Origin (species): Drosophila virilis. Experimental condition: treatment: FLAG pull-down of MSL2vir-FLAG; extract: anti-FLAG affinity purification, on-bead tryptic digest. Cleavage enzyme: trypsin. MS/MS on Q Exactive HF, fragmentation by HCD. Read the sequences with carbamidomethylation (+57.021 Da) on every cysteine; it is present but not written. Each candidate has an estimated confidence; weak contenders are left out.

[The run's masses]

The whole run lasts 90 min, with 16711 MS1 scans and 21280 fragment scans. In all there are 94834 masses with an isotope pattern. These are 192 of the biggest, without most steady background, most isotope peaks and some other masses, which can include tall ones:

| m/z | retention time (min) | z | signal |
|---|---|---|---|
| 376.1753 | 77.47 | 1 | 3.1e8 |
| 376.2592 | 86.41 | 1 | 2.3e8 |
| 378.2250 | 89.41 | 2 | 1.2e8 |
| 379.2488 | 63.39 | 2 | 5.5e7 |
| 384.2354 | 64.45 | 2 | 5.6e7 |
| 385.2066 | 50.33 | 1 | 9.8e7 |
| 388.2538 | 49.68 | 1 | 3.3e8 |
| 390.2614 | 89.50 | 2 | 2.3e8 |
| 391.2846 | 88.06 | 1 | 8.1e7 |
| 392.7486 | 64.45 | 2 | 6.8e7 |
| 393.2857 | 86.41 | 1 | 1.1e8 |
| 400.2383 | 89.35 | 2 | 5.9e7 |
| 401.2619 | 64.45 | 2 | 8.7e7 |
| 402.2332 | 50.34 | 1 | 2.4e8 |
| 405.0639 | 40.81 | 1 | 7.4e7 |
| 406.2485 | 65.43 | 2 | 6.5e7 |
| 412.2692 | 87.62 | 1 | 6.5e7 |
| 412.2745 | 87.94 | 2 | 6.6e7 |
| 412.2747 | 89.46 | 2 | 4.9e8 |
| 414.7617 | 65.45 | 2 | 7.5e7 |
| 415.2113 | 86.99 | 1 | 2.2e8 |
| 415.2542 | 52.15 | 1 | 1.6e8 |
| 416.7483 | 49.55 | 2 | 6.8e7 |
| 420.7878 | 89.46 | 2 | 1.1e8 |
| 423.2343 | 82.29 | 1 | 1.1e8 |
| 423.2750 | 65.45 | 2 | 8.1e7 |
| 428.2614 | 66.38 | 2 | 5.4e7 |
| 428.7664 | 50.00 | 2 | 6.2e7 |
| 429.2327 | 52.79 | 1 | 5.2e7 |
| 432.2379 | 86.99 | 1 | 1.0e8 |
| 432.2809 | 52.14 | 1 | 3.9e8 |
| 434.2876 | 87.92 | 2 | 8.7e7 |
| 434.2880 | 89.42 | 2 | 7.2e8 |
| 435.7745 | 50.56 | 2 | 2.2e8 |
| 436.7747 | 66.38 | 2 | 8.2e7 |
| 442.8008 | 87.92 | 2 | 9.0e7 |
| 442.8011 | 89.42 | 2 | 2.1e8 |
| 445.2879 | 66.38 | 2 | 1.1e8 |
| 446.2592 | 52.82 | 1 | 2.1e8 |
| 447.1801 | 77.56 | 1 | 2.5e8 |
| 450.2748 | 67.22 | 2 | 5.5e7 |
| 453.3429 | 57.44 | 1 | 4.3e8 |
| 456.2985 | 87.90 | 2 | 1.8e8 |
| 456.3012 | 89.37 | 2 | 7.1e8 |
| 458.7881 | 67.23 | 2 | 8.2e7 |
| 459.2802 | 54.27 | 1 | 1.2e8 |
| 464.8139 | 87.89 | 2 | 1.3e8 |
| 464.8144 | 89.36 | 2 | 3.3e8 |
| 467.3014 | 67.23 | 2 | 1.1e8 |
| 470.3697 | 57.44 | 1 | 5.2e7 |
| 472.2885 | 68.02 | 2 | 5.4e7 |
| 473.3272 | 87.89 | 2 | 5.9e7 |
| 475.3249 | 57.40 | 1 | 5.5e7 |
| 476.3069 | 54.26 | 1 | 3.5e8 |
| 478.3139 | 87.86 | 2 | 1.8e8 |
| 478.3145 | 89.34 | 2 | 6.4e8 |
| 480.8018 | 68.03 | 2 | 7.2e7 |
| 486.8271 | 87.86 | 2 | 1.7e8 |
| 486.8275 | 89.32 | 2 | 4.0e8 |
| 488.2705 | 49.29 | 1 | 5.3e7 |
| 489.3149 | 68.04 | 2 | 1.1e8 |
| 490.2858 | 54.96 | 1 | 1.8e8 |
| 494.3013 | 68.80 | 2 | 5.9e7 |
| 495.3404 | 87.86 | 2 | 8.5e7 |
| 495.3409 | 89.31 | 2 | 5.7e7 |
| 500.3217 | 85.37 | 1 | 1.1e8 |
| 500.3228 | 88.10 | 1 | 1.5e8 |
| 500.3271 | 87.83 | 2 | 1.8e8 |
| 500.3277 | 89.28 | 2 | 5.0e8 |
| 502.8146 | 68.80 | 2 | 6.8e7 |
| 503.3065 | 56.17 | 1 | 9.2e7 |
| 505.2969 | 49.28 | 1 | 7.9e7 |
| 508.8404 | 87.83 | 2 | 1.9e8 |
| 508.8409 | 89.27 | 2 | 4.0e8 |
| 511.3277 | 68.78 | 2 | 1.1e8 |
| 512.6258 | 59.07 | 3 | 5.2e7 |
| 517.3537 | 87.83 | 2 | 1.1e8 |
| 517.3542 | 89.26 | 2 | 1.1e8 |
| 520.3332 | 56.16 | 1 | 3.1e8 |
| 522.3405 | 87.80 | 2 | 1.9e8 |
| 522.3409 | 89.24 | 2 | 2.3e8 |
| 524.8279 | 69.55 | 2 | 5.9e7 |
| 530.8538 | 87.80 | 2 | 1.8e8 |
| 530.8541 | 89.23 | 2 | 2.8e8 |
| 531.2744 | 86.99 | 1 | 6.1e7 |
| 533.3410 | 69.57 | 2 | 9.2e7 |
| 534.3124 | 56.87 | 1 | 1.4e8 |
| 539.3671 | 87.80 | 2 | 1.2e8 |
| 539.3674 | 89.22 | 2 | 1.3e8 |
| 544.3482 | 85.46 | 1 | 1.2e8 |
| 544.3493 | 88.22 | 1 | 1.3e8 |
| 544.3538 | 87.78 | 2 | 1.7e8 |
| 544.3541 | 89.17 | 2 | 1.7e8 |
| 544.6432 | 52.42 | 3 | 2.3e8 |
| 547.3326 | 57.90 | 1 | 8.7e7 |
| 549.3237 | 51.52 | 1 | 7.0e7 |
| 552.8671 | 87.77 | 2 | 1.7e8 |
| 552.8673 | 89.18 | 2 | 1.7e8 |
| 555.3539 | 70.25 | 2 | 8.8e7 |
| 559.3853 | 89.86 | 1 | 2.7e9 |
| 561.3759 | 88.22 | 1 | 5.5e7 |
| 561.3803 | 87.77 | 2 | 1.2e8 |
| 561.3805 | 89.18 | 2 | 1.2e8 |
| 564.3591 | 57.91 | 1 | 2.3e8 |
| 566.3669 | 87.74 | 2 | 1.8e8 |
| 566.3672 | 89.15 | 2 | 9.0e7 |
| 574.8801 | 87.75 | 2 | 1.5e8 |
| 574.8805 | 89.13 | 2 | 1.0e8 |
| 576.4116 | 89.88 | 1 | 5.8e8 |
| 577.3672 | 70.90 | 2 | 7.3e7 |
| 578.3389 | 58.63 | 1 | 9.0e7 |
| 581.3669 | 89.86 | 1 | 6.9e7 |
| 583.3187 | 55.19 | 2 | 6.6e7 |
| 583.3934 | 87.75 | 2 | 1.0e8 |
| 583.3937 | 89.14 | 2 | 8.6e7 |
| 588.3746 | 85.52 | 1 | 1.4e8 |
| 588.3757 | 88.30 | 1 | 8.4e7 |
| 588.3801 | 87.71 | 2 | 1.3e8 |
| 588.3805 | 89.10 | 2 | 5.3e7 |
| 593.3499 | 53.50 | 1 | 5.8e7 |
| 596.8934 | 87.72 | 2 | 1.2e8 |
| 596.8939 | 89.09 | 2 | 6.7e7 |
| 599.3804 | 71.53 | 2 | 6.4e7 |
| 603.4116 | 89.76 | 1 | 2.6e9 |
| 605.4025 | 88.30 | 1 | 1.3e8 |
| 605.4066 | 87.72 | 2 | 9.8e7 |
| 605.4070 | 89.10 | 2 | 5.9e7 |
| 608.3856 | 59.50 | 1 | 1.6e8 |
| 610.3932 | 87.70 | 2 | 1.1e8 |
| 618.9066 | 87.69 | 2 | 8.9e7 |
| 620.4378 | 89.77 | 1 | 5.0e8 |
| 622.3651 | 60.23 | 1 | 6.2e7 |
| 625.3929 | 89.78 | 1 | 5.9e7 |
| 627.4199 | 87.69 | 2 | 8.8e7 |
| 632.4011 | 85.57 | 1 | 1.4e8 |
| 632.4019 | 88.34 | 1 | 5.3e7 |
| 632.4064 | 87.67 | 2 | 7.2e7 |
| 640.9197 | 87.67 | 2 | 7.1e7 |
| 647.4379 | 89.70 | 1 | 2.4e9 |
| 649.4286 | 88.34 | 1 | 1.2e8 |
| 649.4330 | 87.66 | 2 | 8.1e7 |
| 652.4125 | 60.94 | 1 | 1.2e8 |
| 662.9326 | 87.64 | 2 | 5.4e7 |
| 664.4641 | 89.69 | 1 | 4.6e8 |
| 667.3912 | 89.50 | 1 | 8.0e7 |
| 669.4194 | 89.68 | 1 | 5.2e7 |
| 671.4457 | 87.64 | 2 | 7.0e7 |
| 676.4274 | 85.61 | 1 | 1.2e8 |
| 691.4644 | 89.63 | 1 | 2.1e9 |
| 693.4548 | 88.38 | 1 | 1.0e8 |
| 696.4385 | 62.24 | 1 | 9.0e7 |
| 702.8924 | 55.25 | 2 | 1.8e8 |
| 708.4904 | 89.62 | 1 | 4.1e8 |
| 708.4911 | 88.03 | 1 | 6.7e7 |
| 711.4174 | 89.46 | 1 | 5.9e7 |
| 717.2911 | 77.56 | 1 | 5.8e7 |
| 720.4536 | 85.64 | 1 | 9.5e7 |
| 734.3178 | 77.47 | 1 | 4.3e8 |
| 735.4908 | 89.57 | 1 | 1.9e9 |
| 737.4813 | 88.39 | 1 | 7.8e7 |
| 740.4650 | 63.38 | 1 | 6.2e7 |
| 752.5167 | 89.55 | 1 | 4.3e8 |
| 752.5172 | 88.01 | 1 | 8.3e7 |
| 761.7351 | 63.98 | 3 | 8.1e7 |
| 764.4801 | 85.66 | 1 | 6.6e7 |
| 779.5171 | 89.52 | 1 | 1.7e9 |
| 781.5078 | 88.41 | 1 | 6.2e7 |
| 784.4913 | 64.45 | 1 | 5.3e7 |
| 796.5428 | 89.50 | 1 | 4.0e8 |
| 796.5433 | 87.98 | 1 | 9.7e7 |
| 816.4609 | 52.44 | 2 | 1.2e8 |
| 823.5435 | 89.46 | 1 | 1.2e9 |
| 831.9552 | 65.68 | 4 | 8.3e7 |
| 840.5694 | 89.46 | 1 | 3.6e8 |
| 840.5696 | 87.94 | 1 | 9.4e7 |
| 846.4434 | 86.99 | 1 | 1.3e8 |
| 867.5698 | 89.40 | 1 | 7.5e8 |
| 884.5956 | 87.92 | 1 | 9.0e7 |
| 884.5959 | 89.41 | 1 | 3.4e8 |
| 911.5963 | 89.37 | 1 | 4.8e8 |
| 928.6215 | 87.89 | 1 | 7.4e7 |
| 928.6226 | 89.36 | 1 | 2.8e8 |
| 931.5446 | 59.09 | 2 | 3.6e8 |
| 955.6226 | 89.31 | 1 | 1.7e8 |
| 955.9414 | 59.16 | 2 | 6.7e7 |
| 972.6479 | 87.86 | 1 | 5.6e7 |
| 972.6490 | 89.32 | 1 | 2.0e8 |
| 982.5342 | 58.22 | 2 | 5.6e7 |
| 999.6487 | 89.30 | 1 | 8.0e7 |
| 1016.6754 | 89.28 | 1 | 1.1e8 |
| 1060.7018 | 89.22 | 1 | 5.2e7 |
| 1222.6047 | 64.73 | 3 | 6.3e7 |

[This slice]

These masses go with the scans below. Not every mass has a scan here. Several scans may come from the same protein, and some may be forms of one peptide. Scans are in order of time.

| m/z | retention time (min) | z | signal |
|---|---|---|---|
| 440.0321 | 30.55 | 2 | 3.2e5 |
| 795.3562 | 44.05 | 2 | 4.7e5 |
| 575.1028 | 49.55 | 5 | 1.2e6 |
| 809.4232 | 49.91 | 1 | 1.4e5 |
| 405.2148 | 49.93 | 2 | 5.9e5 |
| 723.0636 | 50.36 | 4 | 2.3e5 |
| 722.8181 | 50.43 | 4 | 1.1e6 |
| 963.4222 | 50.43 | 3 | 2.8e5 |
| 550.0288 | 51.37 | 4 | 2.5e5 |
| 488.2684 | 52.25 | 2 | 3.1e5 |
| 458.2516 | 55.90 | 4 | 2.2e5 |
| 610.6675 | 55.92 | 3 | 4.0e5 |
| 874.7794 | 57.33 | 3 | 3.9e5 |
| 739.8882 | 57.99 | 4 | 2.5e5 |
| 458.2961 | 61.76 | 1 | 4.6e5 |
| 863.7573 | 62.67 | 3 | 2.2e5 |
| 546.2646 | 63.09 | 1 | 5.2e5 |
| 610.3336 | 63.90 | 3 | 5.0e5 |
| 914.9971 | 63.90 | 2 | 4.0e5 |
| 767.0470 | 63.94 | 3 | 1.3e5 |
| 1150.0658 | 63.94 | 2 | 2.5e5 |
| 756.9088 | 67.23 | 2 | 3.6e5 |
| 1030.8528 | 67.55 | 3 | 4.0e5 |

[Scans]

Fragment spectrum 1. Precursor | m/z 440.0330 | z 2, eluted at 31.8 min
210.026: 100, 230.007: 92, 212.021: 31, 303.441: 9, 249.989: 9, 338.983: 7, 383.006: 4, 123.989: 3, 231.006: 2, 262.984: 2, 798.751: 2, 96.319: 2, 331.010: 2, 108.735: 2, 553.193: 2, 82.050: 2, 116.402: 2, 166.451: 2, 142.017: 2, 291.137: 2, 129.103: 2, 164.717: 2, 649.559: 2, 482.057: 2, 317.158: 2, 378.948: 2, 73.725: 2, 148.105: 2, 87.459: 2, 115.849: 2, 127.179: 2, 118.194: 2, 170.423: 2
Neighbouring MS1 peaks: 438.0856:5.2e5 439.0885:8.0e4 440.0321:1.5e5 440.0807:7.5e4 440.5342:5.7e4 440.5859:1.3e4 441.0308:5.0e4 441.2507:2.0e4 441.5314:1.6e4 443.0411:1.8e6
Sequence: no reliable match

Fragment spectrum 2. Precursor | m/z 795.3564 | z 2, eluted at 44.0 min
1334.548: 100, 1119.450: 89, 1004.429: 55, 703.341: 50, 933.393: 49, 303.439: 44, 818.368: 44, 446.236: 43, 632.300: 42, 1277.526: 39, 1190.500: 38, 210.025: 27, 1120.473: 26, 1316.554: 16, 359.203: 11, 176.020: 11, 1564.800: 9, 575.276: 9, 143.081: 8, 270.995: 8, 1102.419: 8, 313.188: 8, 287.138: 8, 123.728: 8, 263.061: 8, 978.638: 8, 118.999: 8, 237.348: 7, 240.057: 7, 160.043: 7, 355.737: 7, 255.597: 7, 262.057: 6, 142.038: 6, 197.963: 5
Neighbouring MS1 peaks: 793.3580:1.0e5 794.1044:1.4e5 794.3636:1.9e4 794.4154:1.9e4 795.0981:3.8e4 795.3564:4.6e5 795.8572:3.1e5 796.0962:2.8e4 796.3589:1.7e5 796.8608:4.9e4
Sequence: AAIGSADADDAGESPSR (prob. 99%)
From: RanBD1 domain-containing protein (Dvir\GJ22132, B4LJM3)
Explained peaks: 1334.548 [y14], 1119.450 [y11], 1004.429 [y10], 703.341 [y7], 933.393 [y9], 818.368 [y8], 446.236 [y4], 632.300 [y6], 1277.526 [y13], 1190.500 [y12], 1316.554 [y14-H2O], 359.203 [y3], 575.276 [y5], 143.081 [b2], 1102.419 [y11-NH3], 313.188 [b4]

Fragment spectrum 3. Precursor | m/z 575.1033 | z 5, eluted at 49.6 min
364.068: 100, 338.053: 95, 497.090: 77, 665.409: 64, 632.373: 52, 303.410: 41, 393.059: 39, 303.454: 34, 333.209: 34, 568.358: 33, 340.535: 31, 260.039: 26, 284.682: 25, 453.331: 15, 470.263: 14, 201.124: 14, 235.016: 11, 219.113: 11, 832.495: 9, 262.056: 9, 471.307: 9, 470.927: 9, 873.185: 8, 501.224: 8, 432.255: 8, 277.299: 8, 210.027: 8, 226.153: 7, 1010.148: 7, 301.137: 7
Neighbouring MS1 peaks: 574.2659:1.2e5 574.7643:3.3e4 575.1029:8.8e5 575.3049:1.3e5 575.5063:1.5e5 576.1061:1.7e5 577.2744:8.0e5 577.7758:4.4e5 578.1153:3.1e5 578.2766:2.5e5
Sequence: FAESSPKPSTSISTAKDDAAITPPPAKR at M+1 (prob. 60%); alternatively something unlisted (prob. 40%)
From: RanBD1 domain-containing protein (Dvir\GJ22132, B4LJM3), if the peptide is right
Explained peaks: 665.409 [y6], 333.209 [y6++], 568.358 [y5], 284.682 [y5++], 219.113 [b2], 471.307 [y4]

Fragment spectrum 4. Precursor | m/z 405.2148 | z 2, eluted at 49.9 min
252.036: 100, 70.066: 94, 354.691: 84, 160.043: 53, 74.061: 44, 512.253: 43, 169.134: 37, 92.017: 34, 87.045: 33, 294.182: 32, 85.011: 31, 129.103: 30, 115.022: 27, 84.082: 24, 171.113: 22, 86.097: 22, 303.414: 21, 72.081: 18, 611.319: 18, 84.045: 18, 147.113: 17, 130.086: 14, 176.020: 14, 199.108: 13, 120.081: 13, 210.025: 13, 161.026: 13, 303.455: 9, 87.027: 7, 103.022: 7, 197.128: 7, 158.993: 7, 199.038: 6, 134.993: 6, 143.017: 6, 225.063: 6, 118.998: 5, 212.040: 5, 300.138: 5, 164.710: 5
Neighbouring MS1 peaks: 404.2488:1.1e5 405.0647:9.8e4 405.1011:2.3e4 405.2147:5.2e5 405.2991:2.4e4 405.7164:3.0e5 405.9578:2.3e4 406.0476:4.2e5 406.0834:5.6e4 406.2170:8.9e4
Sequence: TPVSMFK (prob. 98%)
From: RanBD1 domain-containing protein (Dvir\GJ22132, B4LJM3)
Explained peaks: 70.066 [immonium P], 354.691 [y6++], 74.061 [a1], 512.253 [y4], 169.134 [int. PV-CO], 294.182 [y2], 129.103 [y1-H2O], 84.082 [immonium K-NH3], 171.113 [a2], 72.081 [immonium V], 611.319 [y5], 147.113 [y1], 130.086 [y1-NH3], 199.108 [b2], 120.081 [immonium F], 197.128 [int. PV]

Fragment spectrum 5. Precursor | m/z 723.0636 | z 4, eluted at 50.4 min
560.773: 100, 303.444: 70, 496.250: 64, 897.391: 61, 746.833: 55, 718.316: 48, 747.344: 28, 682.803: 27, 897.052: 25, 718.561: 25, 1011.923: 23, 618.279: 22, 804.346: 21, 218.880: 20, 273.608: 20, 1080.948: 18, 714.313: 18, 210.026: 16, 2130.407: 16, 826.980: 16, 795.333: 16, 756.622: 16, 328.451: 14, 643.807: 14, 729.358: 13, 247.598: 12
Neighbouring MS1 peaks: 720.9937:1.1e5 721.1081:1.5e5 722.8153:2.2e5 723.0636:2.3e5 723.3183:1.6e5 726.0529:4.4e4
Sequence: QATSNLNHDN(deam)WDQEDEPEERGTFR (prob. 25%); alternatively QATSN(deam)LNHDNWDQEDEPEERGTFR (prob. 25%); alternatively QATSNLN(deam)HDNWDQEDEPEERGTFR (prob. 20%); alternatively Q(deam)ATSNLNHDNWDQEDEPEERGTFR (prob. 15%); alternatively something unlisted (prob. 15%)
From: RanBD1 domain-containing protein (Dvir\GJ22132, B4LJM3)
Explained peaks under the best match: 560.773 [y9++], 496.250 [y8++], 897.391 [y14++], 746.833 [y12++], 682.803 [y11++], 718.561 [p-H2O++++], 618.279 [y10++], 804.346 [y13++], 1080.948 [y17++], 795.333 [y13-H2O++], 729.358 [b7]

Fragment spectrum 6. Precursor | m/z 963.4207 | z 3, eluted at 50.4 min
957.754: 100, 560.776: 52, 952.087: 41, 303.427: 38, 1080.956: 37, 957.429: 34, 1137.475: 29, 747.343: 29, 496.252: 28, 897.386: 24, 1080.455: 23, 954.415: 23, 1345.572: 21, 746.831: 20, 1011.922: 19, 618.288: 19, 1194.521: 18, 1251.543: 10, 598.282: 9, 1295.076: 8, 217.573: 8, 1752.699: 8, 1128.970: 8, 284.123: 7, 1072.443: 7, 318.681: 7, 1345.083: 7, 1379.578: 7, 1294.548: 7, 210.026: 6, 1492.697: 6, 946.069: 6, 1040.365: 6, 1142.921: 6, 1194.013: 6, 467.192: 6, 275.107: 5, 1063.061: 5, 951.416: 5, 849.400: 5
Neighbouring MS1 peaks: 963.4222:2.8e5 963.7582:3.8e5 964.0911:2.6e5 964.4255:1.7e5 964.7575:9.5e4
Sequence: QATSNLNHDNWDQEDEPEERGTFR (prob. 99%)
From: RanBD1 domain-containing protein (Dvir\GJ22132, B4LJM3)
Explained peaks: 957.754 [p-NH3+++], 560.776 [y9++], 1080.956 [y17++ 13C], 957.429 [p-H2O+++], 1137.475 [y18++], 496.252 [y8++], 897.386 [y14++], 1080.455 [y17++], 954.415 [y15++], 746.831 [y12++], 1011.922 [y16++], 618.288 [y10++], 598.282 [b6-NH3], 1128.970 [y18-NH3++], 284.123 [b3-NH3], 318.681 [y5++], 1345.083 [y22++], 1379.578 [b12-NH3], 1294.548 [y21++], 1194.013 [y19++], 849.400 [b8-NH3]

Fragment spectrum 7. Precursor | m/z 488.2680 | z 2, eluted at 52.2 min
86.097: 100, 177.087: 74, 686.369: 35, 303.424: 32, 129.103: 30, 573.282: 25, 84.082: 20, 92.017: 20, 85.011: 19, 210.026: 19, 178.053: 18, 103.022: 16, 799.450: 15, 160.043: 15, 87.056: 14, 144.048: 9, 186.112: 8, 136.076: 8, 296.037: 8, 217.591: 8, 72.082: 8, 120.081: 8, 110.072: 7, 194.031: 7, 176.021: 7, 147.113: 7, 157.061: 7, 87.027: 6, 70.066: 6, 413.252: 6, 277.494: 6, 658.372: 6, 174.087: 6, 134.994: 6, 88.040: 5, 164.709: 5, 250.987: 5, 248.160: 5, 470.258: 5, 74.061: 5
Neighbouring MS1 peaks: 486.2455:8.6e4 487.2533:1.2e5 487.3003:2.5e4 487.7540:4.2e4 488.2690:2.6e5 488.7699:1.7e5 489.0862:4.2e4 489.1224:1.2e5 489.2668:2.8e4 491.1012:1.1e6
Sequence: KAGGVCLLSA (prob. 90%)
From: Large ribosomal subunit protein uL15 (Dvir\GJ17732, B4LT63)
Explained peaks: 86.097 [immonium L/I], 177.087 [y2], 686.369 [b7], 573.282 [b6], 84.082 [immonium K-NH3], 799.450 [b8], 72.082 [immonium V], 413.252 [b5], 658.372 [a7]

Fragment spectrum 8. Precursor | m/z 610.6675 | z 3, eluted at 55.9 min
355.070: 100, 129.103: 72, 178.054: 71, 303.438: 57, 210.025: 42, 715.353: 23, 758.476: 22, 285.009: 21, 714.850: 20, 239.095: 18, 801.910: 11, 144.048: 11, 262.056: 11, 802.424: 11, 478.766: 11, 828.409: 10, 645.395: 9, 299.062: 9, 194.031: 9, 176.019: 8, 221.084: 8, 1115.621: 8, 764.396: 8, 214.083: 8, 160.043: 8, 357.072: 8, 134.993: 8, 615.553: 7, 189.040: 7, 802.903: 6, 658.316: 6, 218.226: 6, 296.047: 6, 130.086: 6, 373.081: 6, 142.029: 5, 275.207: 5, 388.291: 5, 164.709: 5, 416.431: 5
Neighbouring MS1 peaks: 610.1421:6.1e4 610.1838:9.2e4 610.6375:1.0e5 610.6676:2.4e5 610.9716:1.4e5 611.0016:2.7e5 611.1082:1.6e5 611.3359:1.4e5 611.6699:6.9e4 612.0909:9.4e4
Sequence: VKTGEEADELLEQIKK (prob. 90%)
From: RanBD1 domain-containing protein (Dvir\GJ22132, B4LJM3)
Explained peaks: 129.103 [y1-H2O], 715.353 [b7], 758.476 [y6], 801.910 [y14++], 645.395 [y5], 1115.621 [y9], 130.086 [y1-NH3], 275.207 [y2], 388.291 [y3]

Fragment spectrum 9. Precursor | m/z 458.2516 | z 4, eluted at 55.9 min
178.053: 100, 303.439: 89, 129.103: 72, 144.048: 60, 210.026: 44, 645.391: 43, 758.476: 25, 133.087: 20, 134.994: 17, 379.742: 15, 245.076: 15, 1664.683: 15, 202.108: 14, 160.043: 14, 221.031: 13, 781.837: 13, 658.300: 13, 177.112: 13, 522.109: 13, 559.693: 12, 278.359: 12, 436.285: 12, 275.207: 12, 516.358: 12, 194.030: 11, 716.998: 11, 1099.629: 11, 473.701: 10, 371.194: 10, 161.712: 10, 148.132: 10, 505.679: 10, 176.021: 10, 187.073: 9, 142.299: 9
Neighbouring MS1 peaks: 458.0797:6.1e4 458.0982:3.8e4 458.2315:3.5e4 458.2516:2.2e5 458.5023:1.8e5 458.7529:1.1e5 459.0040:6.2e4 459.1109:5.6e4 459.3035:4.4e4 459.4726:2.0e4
Same neutral mass as scan 8, at another charge and at about the same time. Recurring here: that scan's y2, y5 and y6.
Sequence: VKTGEEADELLEQIKK (prob. 90%)
From: RanBD1 domain-containing protein (Dvir\GJ22132, B4LJM3)
Explained peaks: 129.103 [y1-H2O], 645.391 [y5], 758.476 [y6], 379.742 [y6++], 436.285 [y7++], 275.207 [y2], 516.358 [y4]

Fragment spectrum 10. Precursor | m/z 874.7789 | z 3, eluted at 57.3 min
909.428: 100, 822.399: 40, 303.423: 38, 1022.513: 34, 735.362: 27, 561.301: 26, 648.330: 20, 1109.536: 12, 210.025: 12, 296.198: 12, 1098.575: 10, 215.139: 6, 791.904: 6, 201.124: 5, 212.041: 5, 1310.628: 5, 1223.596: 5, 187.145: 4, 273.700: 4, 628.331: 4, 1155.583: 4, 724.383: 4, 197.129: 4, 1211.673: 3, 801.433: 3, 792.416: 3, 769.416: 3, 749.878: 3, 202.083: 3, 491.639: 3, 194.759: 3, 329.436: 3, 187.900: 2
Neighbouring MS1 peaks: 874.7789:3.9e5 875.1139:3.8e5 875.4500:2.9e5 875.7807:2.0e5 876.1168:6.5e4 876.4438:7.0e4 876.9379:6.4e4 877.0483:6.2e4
Sequence: LTVEANIKNDLTSNSLSSSSPSTTR (prob. 99%)
From: RanBD1 domain-containing protein (Dvir\GJ22132, B4LJM3)
Explained peaks: 909.428 [y9], 822.399 [y8], 1022.513 [y10], 735.362 [y7], 561.301 [y5], 648.330 [y6], 1109.536 [y11], 296.198 [b3-H2O], 1098.575 [b10], 215.139 [b2], 791.904 [b15-H2O++], 201.124 [int. TV], 1310.628 [y13], 1223.596 [y12], 187.145 [a2], 628.331 [b6], 724.383 [b7-NH3], 197.129 [b2-H2O], 1211.673 [b11], 202.083 [int. SN]

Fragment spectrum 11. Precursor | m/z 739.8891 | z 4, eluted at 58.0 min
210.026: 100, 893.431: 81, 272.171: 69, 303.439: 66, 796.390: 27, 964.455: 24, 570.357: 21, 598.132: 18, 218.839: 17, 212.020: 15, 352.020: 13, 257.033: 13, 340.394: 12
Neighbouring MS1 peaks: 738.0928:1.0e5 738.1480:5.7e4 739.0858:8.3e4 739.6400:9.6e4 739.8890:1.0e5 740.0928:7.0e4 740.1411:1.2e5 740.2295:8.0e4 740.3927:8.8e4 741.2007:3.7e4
Sequence: FEASGFCYVNDIVIGILELLKYHPR at M+3 (prob. 50%); alternatively something unlisted (prob. 50%)
From: Histone deacetylase (Dvir\GJ24563, B4LZC0), if the peptide is right
Explained peaks: 272.171 [y2]

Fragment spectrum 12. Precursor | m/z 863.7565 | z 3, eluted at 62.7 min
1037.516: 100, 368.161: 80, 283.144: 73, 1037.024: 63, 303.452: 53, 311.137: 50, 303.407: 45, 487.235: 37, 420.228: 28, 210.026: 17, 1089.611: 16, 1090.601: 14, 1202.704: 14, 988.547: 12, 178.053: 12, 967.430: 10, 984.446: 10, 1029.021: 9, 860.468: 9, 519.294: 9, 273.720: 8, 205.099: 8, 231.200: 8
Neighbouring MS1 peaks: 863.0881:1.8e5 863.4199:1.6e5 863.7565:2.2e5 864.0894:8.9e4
Sequence: YFGFPSNDNDEVITKQNVVCIK at M+2 (prob. 85%); alternatively something unlisted (prob. 15%)
From: Dref (Dvir\Dref, B4M9F2)
Explained peaks: 368.161 [b3], 283.144 [a2], 1037.024 [y18++], 311.137 [b2], 420.228 [y3], 1089.611 [y9], 1202.704 [y10], 988.547 [y8], 860.468 [y7], 519.294 [y4], 205.099 [int. FG]

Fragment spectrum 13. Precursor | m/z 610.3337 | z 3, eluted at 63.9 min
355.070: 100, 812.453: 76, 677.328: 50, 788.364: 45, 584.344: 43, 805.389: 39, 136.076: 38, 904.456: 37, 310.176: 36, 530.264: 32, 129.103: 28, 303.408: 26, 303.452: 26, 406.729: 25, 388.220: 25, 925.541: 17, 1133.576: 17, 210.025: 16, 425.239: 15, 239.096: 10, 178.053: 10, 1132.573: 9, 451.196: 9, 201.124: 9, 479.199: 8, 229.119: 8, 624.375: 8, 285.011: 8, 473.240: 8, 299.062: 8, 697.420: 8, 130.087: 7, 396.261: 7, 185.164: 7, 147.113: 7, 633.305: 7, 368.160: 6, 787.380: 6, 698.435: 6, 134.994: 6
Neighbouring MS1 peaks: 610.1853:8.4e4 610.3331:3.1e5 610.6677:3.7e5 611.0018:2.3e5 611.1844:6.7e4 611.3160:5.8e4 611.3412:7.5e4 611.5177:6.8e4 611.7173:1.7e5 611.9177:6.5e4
Sequence: STKAPVIDLVQFGYYK (prob. 99%)
From: Large ribosomal subunit protein uL15 (Dvir\GJ17732, B4LT63)
Explained peaks: 812.453 [b8], 677.328 [y5], 788.364 [y6-NH3], 584.344 [b6], 805.389 [y6], 136.076 [immonium Y], 904.456 [y7], 310.176 [y2], 530.264 [y4], 129.103 [y1-H2O], 406.729 [b8++], 388.220 [b4], 925.541 [b9], 425.239 [int. PVID], 1132.573 [y9], 201.124 [int. ID-CO], 229.119 [int. ID], 473.240 [y3], 697.420 [b7], 130.087 [y1-NH3], 396.261 [int. KAPV], 147.113 [y1], 368.160 [int. FGY]

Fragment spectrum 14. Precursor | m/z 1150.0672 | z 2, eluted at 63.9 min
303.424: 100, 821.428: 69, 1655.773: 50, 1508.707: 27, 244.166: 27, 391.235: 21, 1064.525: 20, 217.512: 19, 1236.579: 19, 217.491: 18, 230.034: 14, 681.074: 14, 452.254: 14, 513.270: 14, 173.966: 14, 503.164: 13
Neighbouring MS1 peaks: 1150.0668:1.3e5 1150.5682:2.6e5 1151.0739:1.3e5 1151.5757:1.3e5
Sequence: AVATTSIFGNTTANEPTTMFPK (prob. 90%)
From: RanBD1 domain-containing protein (Dvir\GJ22132, B4LJM3)
Explained peaks: 821.428 [y7], 1655.773 [y15], 1508.707 [y14], 244.166 [y2], 391.235 [y3], 513.270 [b6-H2O]

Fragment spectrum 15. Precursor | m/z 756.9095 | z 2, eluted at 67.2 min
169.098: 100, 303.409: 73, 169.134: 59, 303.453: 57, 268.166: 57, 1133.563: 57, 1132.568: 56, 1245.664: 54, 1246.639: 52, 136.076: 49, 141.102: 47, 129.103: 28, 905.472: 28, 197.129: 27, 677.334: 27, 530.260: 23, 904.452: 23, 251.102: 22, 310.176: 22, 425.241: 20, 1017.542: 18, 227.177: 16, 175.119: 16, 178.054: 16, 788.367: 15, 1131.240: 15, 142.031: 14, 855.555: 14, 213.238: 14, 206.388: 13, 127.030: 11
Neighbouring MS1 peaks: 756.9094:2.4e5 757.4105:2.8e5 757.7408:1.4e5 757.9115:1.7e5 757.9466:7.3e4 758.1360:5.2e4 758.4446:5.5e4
Relative to scan 13, the neutral mass is about 316.17 Da lighter. The peaks in common include scan 13's y2, y4, y5, y7 and y9. Shifted by that mass: that scan's b6 to 268.166 (b3 here).
Sequence: APVIDLVQFGYYK (prob. 99%)
From: Large ribosomal subunit protein uL15 (Dvir\GJ17732, B4LT63)
Explained peaks: 169.098 [b2], 169.134 [int. PV-CO], 268.166 [b3], 1133.563 [y9 13C], 1132.568 [y9], 1245.664 [y10], 136.076 [immonium Y], 141.102 [a2], 129.103 [y1-H2O], 197.129 [int. PV], 677.334 [y5], 530.260 [y4], 904.452 [y7], 310.176 [y2], 425.241 [int. PVID], 1017.542 [y8], 788.367 [y6-NH3]

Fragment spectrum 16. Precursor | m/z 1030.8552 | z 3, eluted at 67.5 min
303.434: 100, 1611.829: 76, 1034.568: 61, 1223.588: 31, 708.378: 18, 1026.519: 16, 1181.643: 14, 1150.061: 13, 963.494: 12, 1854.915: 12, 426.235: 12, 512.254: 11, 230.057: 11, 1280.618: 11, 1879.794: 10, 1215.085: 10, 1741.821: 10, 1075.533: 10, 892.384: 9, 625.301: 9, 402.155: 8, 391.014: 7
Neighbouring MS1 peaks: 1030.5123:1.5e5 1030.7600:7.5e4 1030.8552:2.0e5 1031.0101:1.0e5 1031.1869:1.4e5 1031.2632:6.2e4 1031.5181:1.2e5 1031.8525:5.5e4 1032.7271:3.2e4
Sequence: AVATTSIFGNTTANEPTTMFPKTPVSMFK at M+1 (prob. 90%)
From: RanBD1 domain-containing protein (Dvir\GJ22132, B4LJM3)
Explained peaks: 1611.829 [y14], 1034.568 [y9], 1223.588 [y22++], 708.378 [y6], 1181.643 [y10], 1150.061 [y21++], 963.494 [y17++], 1854.915 [y16], 426.235 [b5-H2O], 512.254 [y4], 1215.085 [y22-NH3++]

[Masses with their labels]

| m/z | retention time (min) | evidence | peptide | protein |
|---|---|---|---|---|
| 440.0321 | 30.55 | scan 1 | not assigned | - |
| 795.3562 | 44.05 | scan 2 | AAIGSADADDAGESPSR | RanBD1 domain-containing protein (B4LJM3) |
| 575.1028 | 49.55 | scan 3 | FAESSPKPSTSISTAKDDAAITPPPAKR at M+1 (uncertain) | RanBD1 domain-containing protein (B4LJM3), if the peptide is right |
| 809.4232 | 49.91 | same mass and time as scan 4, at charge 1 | TPVSMFK | RanBD1 domain-containing protein (B4LJM3) |
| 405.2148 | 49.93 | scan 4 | TPVSMFK | RanBD1 domain-containing protein (B4LJM3) |
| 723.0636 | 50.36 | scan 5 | QATSNLNHDN(deam)WDQEDEPEERGTFR (uncertain) | RanBD1 domain-containing protein (B4LJM3) |
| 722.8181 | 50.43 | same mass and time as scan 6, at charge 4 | QATSNLNHDNWDQEDEPEERGTFR | RanBD1 domain-containing protein (B4LJM3) |
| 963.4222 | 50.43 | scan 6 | QATSNLNHDNWDQEDEPEERGTFR | RanBD1 domain-containing protein (B4LJM3) |
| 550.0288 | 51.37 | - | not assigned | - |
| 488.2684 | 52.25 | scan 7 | KAGGVCLLSA | Large ribosomal subunit protein uL15 (B4LT63) |
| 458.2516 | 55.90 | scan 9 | VKTGEEADELLEQIKK | RanBD1 domain-containing protein (B4LJM3) |
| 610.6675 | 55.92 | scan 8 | VKTGEEADELLEQIKK | RanBD1 domain-containing protein (B4LJM3) |
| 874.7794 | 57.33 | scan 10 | LTVEANIKNDLTSNSLSSSSPSTTR | RanBD1 domain-containing protein (B4LJM3) |
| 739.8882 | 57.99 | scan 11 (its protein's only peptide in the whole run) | FEASGFCYVNDIVIGILELLKYHPR at M+3 (uncertain) | Histone deacetylase (B4LZC0), if the peptide is right (rests on one peptide) |
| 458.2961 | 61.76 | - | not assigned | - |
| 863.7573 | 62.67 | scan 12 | YFGFPSNDNDEVITKQNVVCIK at M+2 | Dvir\Dref |
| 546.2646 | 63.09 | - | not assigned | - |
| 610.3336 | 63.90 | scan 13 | STKAPVIDLVQFGYYK | Large ribosomal subunit protein uL15 (B4LT63) |
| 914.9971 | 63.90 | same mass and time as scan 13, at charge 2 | STKAPVIDLVQFGYYK | Large ribosomal subunit protein uL15 (B4LT63) |
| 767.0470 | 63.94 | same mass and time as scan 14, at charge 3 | AVATTSIFGNTTANEPTTMFPK | RanBD1 domain-containing protein (B4LJM3) |
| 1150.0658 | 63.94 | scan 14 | AVATTSIFGNTTANEPTTMFPK | RanBD1 domain-containing protein (B4LJM3) |
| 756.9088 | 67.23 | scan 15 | APVIDLVQFGYYK | Large ribosomal subunit protein uL15 (B4LT63) |
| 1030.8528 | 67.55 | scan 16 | AVATTSIFGNTTANEPTTMFPKTPVSMFK at M+1 | RanBD1 domain-containing protein (B4LJM3) |

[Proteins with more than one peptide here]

- Scans 2, 4, 5, 6, 8, 9, 10, 14 and 16: 7 peptides of RanBD1 domain-containing protein (Dvir\GJ22132, B4LJM3). These scans cover residues 6-29, 49-65, 131-184 and 601-616 of its 619 residues. Scan 3 may belong here too.
- Scans 7, 13 and 15: 3 peptides of Large ribosomal subunit protein uL15 (Dvir\GJ17732, B4LT63). These scans cover residues 96-111 and 140-149 of its 149 residues.